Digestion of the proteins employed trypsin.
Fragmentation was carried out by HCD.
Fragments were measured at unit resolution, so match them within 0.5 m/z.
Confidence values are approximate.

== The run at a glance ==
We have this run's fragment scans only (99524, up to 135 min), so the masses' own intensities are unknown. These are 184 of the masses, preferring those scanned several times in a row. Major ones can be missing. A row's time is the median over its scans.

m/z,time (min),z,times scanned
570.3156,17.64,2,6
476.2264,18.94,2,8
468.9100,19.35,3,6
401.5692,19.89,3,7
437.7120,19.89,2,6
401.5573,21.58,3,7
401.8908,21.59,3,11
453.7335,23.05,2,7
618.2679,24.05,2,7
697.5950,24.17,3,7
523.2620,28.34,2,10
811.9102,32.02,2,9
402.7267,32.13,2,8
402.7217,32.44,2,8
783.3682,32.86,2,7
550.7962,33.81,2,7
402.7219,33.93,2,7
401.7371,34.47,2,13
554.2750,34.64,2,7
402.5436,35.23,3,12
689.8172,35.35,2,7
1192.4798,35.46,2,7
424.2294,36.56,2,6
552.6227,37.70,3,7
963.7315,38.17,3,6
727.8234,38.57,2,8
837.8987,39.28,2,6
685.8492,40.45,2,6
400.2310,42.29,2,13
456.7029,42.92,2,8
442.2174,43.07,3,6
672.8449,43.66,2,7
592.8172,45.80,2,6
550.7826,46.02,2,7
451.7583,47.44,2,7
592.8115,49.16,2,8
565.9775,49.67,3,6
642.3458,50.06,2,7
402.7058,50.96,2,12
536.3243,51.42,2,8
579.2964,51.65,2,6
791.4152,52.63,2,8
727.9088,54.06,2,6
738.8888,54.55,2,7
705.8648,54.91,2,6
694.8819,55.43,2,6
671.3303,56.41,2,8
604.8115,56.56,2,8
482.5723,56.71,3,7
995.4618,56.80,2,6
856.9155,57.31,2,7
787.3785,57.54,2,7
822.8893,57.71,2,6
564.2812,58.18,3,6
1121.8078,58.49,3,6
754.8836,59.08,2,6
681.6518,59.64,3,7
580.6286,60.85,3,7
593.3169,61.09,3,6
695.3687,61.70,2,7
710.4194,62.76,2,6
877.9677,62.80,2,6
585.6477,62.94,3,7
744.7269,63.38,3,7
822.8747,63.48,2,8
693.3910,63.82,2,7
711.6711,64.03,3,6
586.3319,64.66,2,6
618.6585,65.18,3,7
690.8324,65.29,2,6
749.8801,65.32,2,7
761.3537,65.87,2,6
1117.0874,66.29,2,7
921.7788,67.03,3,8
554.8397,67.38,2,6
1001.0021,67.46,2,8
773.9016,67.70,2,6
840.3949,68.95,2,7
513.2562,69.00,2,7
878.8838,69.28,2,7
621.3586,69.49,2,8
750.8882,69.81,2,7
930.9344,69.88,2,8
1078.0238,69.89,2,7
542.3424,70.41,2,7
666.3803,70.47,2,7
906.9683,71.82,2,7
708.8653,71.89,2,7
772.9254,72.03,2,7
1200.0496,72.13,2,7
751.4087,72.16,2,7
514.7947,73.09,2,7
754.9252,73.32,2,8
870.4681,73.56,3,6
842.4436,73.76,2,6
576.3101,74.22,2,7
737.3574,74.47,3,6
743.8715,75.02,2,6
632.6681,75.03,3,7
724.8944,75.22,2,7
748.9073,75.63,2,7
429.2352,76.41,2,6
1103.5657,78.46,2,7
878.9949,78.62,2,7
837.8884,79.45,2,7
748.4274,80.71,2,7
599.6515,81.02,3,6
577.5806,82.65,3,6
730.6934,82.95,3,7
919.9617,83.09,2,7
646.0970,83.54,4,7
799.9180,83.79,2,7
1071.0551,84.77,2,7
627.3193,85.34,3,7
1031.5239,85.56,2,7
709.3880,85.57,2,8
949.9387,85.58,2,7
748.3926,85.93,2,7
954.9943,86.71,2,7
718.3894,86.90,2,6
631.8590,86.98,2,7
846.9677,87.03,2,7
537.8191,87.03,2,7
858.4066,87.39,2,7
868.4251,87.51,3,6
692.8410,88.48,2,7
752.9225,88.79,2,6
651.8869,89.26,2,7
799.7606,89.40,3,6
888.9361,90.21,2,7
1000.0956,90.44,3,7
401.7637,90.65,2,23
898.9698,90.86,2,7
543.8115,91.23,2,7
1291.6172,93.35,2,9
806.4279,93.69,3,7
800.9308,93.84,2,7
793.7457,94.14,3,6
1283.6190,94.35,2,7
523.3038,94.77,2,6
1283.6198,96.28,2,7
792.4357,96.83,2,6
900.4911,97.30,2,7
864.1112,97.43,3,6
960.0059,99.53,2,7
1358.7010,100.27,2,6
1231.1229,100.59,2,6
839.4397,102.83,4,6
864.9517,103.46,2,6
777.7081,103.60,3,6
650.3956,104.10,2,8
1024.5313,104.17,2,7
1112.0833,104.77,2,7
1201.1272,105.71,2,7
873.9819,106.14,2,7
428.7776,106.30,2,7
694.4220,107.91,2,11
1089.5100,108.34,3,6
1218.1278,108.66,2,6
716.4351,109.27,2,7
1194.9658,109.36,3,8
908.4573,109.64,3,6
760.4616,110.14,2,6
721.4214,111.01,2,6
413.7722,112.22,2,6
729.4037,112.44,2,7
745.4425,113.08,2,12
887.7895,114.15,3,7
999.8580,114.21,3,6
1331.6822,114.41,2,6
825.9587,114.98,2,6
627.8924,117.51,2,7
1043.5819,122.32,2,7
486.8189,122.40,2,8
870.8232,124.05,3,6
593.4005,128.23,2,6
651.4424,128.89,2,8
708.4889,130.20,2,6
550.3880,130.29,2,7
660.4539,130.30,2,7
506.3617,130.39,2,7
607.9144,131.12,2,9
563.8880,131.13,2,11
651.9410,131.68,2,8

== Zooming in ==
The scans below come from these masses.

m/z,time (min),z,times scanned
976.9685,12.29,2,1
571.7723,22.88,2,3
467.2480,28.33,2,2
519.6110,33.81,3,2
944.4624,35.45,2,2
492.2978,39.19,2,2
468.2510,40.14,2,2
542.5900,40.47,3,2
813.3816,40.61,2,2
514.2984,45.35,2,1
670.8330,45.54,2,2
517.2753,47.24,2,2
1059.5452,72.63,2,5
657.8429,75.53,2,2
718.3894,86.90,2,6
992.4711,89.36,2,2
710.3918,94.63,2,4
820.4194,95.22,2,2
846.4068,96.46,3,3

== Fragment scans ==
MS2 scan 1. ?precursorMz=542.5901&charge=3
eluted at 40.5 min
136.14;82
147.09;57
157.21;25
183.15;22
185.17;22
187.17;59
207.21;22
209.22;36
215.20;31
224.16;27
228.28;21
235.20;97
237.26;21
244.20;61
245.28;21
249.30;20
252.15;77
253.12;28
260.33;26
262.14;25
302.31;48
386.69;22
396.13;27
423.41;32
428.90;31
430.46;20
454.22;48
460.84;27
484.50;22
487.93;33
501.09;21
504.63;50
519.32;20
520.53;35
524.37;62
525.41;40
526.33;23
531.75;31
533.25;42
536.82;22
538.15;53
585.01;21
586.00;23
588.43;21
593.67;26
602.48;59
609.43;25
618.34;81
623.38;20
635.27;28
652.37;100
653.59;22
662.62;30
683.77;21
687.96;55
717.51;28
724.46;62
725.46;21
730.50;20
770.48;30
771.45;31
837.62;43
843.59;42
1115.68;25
Interpretation: NHGEVDHLDGEYIK
Assignment confidence: 99%
Matched peaks:
ion	m/z
imm(Y)	136.14
y1	147.09
a2	224.16
b2	252.15
y2	260.33
y3	423.41
y8++	487.93
b5-H2O	519.32
b10++	538.15
y10-H2O++	586.00
b11++	602.48
y5	609.43
b6-NH3	635.27
b6	652.37
b12++	683.77
y12++	687.96
y6	724.46
y6 isotope	725.46
y7	837.62

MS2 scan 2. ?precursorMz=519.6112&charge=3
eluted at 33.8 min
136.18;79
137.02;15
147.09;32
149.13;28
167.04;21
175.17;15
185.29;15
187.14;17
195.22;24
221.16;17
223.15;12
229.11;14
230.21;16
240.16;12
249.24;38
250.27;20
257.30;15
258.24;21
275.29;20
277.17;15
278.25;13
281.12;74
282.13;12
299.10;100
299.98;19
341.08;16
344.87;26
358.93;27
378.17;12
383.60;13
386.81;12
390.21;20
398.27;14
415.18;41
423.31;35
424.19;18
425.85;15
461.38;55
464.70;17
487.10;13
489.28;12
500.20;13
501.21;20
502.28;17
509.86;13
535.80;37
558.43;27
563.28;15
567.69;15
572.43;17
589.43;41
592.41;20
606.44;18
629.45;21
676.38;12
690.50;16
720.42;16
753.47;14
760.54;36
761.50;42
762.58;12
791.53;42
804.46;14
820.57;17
Interpretation: HGEVPAEAHAALVQK
Assignment confidence: 99%
Matched peaks:
ion	m/z
y1	147.09
b2	195.22
y2-H2O	257.30
y2-NH3	258.24
y2	275.29
b4	423.31
b11++	535.80
y5	558.43
b12++	592.41
y6	629.45
b7	720.42
b8	791.53

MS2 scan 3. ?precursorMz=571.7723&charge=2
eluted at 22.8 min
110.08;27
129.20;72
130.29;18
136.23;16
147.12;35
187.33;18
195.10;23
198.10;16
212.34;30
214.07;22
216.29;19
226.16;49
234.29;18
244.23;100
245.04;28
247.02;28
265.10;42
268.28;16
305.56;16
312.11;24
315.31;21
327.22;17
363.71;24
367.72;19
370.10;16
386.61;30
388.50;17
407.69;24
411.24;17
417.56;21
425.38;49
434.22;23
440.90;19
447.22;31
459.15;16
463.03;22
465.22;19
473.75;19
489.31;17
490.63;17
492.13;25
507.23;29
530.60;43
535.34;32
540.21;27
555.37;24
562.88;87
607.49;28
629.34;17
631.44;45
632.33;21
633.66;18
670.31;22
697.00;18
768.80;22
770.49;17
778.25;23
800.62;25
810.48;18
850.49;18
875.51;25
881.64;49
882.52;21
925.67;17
Interpretation: EYDKEYAPK
Assignment confidence: 99%
Matched peaks:
ion	m/z
y1-H2O	129.20
imm(Y)	136.23
y1	147.12
y2-H2O	226.16
y2	244.23
a2	265.10
y3	315.31
parent-H2O++	562.88
y5	607.49
y7	850.49

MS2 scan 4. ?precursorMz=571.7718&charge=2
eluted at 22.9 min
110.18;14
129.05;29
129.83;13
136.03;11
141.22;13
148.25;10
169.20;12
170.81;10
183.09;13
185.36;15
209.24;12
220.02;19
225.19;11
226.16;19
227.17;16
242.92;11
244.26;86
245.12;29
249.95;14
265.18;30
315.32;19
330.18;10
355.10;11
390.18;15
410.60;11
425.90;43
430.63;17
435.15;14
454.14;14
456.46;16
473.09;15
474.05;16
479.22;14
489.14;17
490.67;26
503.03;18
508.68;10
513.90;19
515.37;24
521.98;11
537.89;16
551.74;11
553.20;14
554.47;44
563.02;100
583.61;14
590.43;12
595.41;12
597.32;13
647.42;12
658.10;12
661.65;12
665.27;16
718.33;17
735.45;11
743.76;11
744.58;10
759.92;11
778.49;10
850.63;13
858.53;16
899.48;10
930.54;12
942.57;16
The same precursor as scan 3 and at about the same time. The peaks in common include that scan's y2, y3 and y7.
Interpretation: EYDKEYAPK
Assignment confidence: 99%
Matched peaks:
ion	m/z
imm(Y)	136.03
y2-H2O	226.16
y2	244.26
a2	265.18
y3	315.32
b3-H2O	390.18
y7++	425.90
parent-H2O++	563.02
b5-H2O	647.42
b5	665.27
y6	735.45
y7	850.63
b7	899.48

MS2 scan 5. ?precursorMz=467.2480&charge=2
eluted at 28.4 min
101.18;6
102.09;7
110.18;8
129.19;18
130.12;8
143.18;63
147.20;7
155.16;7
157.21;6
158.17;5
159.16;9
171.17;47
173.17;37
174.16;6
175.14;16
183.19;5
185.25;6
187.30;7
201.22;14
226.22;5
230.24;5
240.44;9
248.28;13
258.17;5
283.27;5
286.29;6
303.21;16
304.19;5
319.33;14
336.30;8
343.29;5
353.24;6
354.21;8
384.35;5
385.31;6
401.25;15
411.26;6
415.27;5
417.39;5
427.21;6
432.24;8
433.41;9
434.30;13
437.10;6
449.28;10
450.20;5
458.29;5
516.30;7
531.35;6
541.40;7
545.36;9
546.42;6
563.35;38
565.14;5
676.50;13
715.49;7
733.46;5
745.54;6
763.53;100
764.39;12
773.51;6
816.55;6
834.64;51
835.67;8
Interpretation: VASIEDATK
Assignment confidence: 99%
Matched peaks:
ion	m/z
y1-H2O	129.19
a2	143.18
y1	147.20
b2	171.17
y2	248.28
b3	258.17
y3	319.33
b4-H2O	353.24
y4-NH3	417.39
y4	434.30
y5-H2O	545.36
y5	563.35
y6	676.50
y7-H2O	745.54
y7	763.53
y7 isotope	764.39
y8-H2O	816.55
y8	834.64
y8 isotope	835.67

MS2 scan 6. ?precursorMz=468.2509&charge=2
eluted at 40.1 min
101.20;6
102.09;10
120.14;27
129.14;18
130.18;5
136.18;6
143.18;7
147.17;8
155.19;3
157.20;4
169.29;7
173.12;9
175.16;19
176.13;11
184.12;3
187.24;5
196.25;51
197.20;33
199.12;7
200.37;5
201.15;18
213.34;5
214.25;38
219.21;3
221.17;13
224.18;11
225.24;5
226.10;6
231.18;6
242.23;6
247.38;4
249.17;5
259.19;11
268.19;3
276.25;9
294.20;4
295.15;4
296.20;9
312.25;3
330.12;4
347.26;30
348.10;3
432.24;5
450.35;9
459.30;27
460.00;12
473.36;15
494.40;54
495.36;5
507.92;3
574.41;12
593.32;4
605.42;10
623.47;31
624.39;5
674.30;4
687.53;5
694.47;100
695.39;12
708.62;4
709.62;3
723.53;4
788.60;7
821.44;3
Interpretation: QIAEFATR
Assignment confidence: 99%
Matched peaks:
ion	m/z
a1	101.20
imm(F)	120.14
y1-H2O	157.20
y1	175.16
a2	214.25
b2-H2O	224.18
b2	242.23
y2-NH3	259.19
y2	276.25
b3-NH3	296.20
y5++	312.25
y3	347.26
parent-H2O++	459.30
y4	494.40
y4 isotope	495.36
y5-H2O	605.42
y5	623.47
y5 isotope	624.39
y6	694.47
y6 isotope	695.39

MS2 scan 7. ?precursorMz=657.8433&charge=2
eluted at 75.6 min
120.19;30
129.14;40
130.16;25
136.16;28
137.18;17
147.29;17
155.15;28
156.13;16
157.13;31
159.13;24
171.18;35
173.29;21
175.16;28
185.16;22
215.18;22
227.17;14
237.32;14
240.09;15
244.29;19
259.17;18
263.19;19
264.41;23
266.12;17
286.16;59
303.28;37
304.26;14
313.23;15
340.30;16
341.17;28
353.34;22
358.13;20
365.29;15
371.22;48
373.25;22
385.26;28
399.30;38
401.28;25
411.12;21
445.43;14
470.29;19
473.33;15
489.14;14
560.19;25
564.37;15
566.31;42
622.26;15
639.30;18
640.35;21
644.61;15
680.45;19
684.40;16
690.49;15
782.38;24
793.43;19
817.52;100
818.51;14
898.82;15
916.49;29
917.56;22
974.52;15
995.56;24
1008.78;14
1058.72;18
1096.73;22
Interpretation: IGDLVWAAADQR
Assignment confidence: 99%
Matched peaks:
ion	m/z
y1-H2O	157.13
imm(W)	159.13
b2	171.18
y1	175.16
b3	286.16
y2	303.28
a4	371.22
b4	399.30
a5	470.29
y5	560.19
b6	684.40
y7	817.52
y7 isotope	818.51
y8	916.49

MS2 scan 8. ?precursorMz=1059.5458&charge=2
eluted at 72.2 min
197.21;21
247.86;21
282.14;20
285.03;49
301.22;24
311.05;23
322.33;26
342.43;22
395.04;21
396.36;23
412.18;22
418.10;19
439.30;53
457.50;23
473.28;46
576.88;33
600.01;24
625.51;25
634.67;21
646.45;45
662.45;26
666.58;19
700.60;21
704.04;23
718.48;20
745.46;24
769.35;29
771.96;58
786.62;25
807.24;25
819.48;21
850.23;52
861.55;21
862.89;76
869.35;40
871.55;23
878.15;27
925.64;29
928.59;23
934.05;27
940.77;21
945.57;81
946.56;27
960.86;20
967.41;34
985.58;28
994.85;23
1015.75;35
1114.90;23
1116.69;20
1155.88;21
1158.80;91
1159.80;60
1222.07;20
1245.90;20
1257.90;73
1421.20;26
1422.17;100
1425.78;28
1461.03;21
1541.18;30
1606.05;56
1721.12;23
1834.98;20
Interpretation: VGQIDGQYVVNPTTEQLTR
Assignment confidence: 90%
Matched peaks:
ion	m/z
b3	285.03
y5	646.45
b8	861.55
y8-NH3	928.59
y8	945.57
y8 isotope	946.56
y10	1158.80
y10 isotope	1159.80
y11	1257.90
y14	1606.05
y15	1721.12

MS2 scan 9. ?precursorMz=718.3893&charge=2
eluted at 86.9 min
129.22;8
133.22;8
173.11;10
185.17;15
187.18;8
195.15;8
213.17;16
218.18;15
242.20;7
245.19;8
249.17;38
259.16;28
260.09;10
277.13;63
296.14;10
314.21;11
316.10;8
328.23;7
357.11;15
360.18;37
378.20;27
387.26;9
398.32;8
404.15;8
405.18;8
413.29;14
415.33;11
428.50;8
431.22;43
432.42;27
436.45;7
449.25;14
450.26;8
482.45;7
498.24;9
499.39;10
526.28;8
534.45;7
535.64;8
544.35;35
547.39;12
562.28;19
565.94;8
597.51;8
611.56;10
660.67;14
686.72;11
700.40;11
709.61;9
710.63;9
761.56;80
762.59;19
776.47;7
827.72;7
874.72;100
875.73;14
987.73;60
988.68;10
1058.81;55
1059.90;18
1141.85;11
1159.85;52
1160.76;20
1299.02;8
Interpretation: M(ox)ETALLTLDTLAK
Assignment confidence: 99%
Matched peaks:
ion	m/z
y1-H2O	129.22
y2	218.18
a2	249.17
b2-H2O	259.16
b2	277.13
b3-H2O	360.18
b3	378.20
y4-NH3	415.33
b4-H2O	431.22
y4	432.42
b4	449.25
a5	534.45
b5-H2O	544.35
y5	547.39
b5	562.28
parent-H2O++	709.61
y7	761.56
y7 isotope	762.59
b7	776.47
y8	874.72
y8 isotope	875.73
y9	987.73
y9 isotope	988.68
y10	1058.81
y10 isotope	1059.90
y11	1159.85
y11 isotope	1160.76

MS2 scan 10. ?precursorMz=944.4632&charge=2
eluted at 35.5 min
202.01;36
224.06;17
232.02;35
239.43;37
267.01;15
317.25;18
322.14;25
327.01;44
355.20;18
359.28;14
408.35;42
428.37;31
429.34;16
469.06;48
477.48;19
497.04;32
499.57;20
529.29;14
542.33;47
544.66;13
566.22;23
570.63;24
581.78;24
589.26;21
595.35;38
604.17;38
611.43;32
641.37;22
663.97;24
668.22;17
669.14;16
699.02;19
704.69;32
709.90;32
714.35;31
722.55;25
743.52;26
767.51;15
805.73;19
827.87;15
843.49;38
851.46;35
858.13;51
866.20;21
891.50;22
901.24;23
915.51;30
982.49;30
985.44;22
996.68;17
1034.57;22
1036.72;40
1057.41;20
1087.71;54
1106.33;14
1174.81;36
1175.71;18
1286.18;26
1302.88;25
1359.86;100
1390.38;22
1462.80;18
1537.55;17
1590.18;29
Interpretation: ADLQTGGASTSSGQQAPVGR
Assignment confidence: 90%
Matched peaks:
ion	m/z
y2	232.02
y4 or b4	428.37
y5	499.57
b5	529.29
y11++	544.66
b8	714.35
y18++	851.46
y11	1087.71
y12	1174.81
y12 isotope	1175.71
y14	1302.88
y15	1359.86

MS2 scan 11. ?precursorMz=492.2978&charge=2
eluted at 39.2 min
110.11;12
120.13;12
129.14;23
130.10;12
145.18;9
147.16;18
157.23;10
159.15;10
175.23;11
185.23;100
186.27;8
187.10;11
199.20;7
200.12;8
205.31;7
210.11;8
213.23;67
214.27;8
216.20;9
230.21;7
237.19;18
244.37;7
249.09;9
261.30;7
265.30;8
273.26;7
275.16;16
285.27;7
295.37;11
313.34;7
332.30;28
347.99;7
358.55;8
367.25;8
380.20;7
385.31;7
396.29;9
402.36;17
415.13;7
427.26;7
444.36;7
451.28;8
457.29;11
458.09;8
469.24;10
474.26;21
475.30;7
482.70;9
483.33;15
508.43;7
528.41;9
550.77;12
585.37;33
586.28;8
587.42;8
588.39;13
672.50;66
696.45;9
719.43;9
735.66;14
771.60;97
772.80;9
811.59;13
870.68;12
Interpretation: LVVSGPVGAGK
Assignment confidence: 99%
Matched peaks:
ion	m/z
y1-H2O	129.14
y1	147.16
a2	185.23
b2	213.23
y5++	216.20
y3	275.16
y4	332.30
parent-H2O++	483.33
y6	528.41
y7	585.37
y7 isotope	586.28
y8	672.50
y9	771.60
y10	870.68

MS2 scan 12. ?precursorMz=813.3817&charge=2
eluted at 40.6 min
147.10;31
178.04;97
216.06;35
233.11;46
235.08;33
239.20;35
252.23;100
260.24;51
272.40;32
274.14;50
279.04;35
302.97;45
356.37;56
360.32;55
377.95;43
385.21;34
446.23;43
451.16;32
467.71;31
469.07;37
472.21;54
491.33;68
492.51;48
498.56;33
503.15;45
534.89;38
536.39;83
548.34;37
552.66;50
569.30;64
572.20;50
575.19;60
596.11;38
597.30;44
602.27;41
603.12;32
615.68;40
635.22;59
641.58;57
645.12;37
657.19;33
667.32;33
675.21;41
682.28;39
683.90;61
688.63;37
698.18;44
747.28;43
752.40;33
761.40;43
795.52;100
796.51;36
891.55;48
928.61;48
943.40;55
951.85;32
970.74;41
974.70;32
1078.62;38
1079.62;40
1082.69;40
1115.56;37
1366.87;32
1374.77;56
Same neutral mass as scan 1, at another charge and at about the same time. Shared peaks include scan 1's b2, y1 and y2.
Interpretation: NHGEVDHLDGEYIK
Assignment confidence: 90%
Matched peaks:
ion	m/z
y1	147.10
b2	252.23
y2	260.24
y8	974.70
y12	1374.77

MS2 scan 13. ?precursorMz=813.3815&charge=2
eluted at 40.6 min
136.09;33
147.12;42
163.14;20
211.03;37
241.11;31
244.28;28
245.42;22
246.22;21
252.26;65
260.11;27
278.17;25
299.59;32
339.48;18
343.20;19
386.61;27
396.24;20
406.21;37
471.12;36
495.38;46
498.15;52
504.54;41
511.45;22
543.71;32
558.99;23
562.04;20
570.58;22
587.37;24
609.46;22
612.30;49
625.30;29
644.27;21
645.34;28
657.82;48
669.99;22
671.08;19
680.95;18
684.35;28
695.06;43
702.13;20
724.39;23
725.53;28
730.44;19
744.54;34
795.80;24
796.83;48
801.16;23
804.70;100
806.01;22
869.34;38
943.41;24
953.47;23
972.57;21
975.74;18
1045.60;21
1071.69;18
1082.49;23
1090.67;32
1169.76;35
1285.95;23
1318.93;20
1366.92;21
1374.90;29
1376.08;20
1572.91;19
The same neutral mass as scan 1, at another charge and at about the same time. Recurring here: that scan's b2, y1, y2, y5 and y6.
Interpretation: NHGEVDHLDGEYIK
Assignment confidence: 90%
Matched peaks:
ion	m/z
imm(Y)	136.09
y1	147.12
b2	252.26
y2	260.11
y5	609.46
y6	724.39
parent-H2O++	804.70
y9-H2O	1071.69
b12	1366.92
y12	1374.90
y12 isotope	1376.08

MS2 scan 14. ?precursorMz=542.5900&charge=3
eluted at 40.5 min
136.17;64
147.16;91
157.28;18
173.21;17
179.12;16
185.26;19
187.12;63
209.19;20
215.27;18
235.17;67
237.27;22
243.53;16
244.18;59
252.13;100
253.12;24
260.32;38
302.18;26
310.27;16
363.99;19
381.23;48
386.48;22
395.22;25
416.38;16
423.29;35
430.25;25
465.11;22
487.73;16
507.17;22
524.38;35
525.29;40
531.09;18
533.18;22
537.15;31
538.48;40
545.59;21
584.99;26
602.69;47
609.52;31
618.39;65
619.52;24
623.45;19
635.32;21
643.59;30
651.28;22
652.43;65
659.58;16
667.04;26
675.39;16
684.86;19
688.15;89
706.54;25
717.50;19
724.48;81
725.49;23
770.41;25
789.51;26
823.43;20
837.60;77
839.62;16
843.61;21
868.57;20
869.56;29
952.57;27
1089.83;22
Same neutral mass as scan 13, at another charge and at about the same time. Shared peaks include that scan's b2, y1, y2, y5 and y6.
Interpretation: NHGEVDHLDGEYIK
Assignment confidence: 99%
Matched peaks:
ion	m/z
imm(Y)	136.17
y1	147.16
b2	252.13
y2	260.32
b7-H2O++	386.48
b7++	395.22
y3	423.29
y8++	487.73
y9++	545.59
b11++	602.69
y5	609.52
b6-NH3	635.32
b6	652.43
y11++	659.58
y12++	688.15
y6-H2O	706.54
y6	724.48
y6 isotope	725.49
b7	789.51
y7	837.60

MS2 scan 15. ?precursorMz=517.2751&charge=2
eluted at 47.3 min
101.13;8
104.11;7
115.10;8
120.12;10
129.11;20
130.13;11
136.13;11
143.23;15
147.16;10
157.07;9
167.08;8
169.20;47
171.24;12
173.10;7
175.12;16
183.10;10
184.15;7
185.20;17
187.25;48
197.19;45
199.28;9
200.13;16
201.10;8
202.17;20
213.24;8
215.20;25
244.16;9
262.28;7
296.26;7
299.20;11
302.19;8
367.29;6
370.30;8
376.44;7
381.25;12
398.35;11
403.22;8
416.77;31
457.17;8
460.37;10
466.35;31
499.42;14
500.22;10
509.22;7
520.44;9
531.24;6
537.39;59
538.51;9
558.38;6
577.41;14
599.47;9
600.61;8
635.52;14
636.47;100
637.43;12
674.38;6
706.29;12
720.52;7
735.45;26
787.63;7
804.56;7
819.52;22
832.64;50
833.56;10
Interpretation: SNPVVAGFSR
Assignment confidence: 99%
Matched peaks:
ion	m/z
imm(F)	120.12
y1	175.12
b2-NH3	185.20
b2	202.17
y2	262.28
b3	299.20
a4	370.30
b4-NH3	381.25
b4	398.35
y8++	416.77
y4	466.35
y5	537.39
y5 isotope	538.51
y6	636.47
y6 isotope	637.43
y7	735.45
y8	832.64
y8 isotope	833.56

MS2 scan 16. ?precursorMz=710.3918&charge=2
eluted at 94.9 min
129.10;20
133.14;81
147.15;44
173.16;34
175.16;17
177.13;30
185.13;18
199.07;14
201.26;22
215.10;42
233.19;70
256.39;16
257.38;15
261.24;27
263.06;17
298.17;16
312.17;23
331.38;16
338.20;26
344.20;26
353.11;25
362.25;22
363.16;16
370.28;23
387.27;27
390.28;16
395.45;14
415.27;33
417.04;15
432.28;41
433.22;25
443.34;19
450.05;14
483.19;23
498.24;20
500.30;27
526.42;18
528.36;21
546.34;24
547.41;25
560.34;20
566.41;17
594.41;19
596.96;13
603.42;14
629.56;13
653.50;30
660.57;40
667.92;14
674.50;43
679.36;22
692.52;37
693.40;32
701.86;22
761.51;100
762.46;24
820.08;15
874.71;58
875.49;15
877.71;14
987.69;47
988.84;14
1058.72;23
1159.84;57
Relative to scan 9, the neutral mass is about 16.00 Da lighter. Recurring here: scan 9's y4, y5, y7, y8, y9, y10 and y11. Moved by the same mass: that scan's b2 to 261.24, b3 to 362.25, b5 to 546.34.
Interpretation: METALLTLDTLAK
Assignment confidence: 99%
Matched peaks:
ion	m/z
y1-H2O	129.10
y1	147.15
y2-NH3	201.26
a2	233.19
b2	261.24
y3	331.38
b3-H2O	344.20
b3	362.25
b4-H2O	415.27
y4	432.28
b5-H2O	528.36
b5	546.34
y5	547.41
y6	660.57
y7	761.51
y7 isotope	762.46
y8	874.71
y9	987.69
y9 isotope	988.84
y10	1058.72
y11	1159.84

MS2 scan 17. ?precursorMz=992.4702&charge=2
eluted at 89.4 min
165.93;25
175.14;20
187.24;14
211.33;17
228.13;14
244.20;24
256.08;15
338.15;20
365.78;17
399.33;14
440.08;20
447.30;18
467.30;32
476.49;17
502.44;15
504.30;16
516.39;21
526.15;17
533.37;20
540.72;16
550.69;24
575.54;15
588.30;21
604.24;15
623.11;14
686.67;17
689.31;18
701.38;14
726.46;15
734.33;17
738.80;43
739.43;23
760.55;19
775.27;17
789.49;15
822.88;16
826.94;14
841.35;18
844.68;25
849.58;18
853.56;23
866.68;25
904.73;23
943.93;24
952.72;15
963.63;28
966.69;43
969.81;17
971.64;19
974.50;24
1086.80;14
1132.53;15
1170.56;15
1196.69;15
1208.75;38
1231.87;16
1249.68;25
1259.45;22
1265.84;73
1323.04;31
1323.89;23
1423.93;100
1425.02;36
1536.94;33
Interpretation: GM(ox)NELTGGELLDYATVER
Assignment confidence: 99%
Matched peaks:
ion	m/z
b2-H2O	187.24
y4	504.30
a5	533.37
y9++	540.72
y5	575.54
b7-H2O	701.38
y6	738.80
y7	853.56
y8	966.69
y10	1208.75
y11	1265.84
y12	1323.04
y12 isotope	1323.89
y13	1423.93
y13 isotope	1425.02
y14	1536.94

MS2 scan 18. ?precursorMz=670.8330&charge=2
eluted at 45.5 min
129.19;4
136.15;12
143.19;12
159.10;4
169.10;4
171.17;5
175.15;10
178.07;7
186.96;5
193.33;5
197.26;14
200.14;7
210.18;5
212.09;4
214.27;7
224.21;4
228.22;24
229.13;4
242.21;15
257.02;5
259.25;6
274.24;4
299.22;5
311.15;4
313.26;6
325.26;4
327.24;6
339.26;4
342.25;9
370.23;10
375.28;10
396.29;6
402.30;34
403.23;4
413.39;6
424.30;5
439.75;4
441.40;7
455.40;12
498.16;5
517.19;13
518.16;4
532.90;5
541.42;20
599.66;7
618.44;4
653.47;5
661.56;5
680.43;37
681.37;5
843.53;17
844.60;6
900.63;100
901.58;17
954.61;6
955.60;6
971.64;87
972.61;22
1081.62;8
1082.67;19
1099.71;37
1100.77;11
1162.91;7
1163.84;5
Interpretation: AAVQAGYYDGAVR
Assignment confidence: 99%
Matched peaks:
ion	m/z
imm(Y)	136.15
b2	143.19
y1	175.15
a3	214.27
b3-H2O	224.21
b3	242.21
y2	274.24
y3-H2O	327.24
a4	342.25
b4	370.23
y4	402.30
y4 isotope	403.23
b5-NH3	424.30
b5	441.40
b6	498.16
y5	517.19
y5 isotope	518.16
y10-H2O++	541.42
b7	661.56
y6	680.43
y6 isotope	681.37
y7	843.53
y7 isotope	844.60
y8	900.63
y8 isotope	901.58
y9-NH3	954.61
y9	971.64
y9 isotope	972.61
y10-H2O	1081.62
y10-NH3	1082.67
y10	1099.71
y10 isotope	1100.77

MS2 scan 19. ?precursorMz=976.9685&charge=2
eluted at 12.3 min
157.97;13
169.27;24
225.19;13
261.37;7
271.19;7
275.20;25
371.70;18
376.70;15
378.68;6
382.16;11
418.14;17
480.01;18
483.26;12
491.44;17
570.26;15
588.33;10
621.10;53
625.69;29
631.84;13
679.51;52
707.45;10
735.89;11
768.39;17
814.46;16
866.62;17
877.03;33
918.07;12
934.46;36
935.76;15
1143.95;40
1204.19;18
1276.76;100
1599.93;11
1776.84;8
Interpretation: unidentified

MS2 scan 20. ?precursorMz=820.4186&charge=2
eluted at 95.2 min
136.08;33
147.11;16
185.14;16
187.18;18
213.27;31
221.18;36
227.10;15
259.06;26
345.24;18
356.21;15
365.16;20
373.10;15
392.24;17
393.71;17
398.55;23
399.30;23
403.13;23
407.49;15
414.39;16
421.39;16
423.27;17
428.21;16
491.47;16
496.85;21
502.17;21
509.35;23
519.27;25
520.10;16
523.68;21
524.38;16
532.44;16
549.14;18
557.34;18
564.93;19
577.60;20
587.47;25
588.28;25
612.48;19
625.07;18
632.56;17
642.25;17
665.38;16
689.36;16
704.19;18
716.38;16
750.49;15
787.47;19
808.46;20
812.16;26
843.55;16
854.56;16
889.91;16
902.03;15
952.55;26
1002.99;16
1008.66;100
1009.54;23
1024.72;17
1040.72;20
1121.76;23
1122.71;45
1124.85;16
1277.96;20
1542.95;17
Interpretation: unidentified

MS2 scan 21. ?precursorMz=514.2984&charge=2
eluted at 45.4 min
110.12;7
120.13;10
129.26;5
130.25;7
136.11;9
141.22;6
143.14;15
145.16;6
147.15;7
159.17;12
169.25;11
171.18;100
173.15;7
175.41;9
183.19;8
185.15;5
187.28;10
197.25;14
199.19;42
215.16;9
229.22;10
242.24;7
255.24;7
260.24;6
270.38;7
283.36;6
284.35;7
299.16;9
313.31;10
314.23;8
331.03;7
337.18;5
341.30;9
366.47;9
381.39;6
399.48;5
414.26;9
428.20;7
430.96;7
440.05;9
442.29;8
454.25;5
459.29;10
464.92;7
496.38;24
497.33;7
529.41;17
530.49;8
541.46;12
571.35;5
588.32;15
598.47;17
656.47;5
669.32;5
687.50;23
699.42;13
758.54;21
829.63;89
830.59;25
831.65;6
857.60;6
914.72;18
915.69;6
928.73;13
Interpretation: LGGTTGPLGVR
Assignment confidence: 99%
Matched peaks:
ion	m/z
a2	143.14
b2	171.18
y3-H2O	313.31
y7-H2O++	341.30
a6	459.29
y5	541.46
y6	598.47
y7	699.42
y9	857.60
y10	914.72
y10 isotope	915.69

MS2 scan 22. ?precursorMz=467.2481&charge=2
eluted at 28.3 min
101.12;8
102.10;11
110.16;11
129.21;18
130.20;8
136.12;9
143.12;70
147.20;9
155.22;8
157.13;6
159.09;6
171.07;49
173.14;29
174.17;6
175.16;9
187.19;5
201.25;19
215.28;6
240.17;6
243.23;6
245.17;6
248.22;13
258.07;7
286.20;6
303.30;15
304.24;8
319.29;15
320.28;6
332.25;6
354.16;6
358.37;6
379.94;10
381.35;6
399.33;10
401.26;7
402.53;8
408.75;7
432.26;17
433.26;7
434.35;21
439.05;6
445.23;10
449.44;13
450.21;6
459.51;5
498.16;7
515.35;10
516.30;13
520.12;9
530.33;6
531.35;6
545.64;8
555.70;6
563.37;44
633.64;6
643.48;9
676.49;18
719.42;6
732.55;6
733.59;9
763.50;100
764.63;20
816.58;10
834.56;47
The same precursor as scan 5 and at about the same time. Recurring here: that scan's y1, y2, y3, y4, y5, y6, y7 and y8.
Interpretation: VASIEDATK
Assignment confidence: 99%
Matched peaks:
ion	m/z
y1-H2O	129.21
a2	143.12
y1	147.20
b2	171.07
b3-H2O	240.17
y2	248.22
y3	319.29
y4	434.35
y5	563.37
y6	676.49
y7	763.50
y7 isotope	764.63
y8	834.56

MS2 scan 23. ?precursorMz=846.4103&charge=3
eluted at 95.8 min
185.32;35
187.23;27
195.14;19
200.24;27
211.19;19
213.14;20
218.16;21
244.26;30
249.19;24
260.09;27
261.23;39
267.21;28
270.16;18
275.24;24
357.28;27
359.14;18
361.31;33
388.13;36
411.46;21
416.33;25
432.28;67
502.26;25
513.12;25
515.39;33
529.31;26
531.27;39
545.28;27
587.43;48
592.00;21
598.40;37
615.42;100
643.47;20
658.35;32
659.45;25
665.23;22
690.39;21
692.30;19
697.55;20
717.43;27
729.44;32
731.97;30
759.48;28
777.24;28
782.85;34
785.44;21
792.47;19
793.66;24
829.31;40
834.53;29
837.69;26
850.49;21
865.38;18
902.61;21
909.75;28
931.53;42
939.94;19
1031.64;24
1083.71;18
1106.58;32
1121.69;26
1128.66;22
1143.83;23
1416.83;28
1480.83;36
Interpretation: unassigned

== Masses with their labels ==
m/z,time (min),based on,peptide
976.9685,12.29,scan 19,not assigned
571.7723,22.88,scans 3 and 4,EYDKEYAPK
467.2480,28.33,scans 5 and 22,VASIEDATK
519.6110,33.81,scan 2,HGEVPAEAHAALVQK
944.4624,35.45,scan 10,ADLQTGGASTSSGQQAPVGR
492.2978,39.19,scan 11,LVVSGPVGAGK
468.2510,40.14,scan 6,QIAEFATR
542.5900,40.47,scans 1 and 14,NHGEVDHLDGEYIK
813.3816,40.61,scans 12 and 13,NHGEVDHLDGEYIK
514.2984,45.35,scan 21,LGGTTGPLGVR
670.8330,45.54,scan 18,AAVQAGYYDGAVR
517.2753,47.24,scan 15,SNPVVAGFSR
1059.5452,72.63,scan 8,VGQIDGQYVVNPTTEQLTR
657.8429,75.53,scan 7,IGDLVWAAADQR
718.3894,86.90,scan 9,M(ox)ETALLTLDTLAK
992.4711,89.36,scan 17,GM(ox)NELTGGELLDYATVER
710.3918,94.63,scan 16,METALLTLDTLAK
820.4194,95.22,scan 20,not assigned
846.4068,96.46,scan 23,not assigned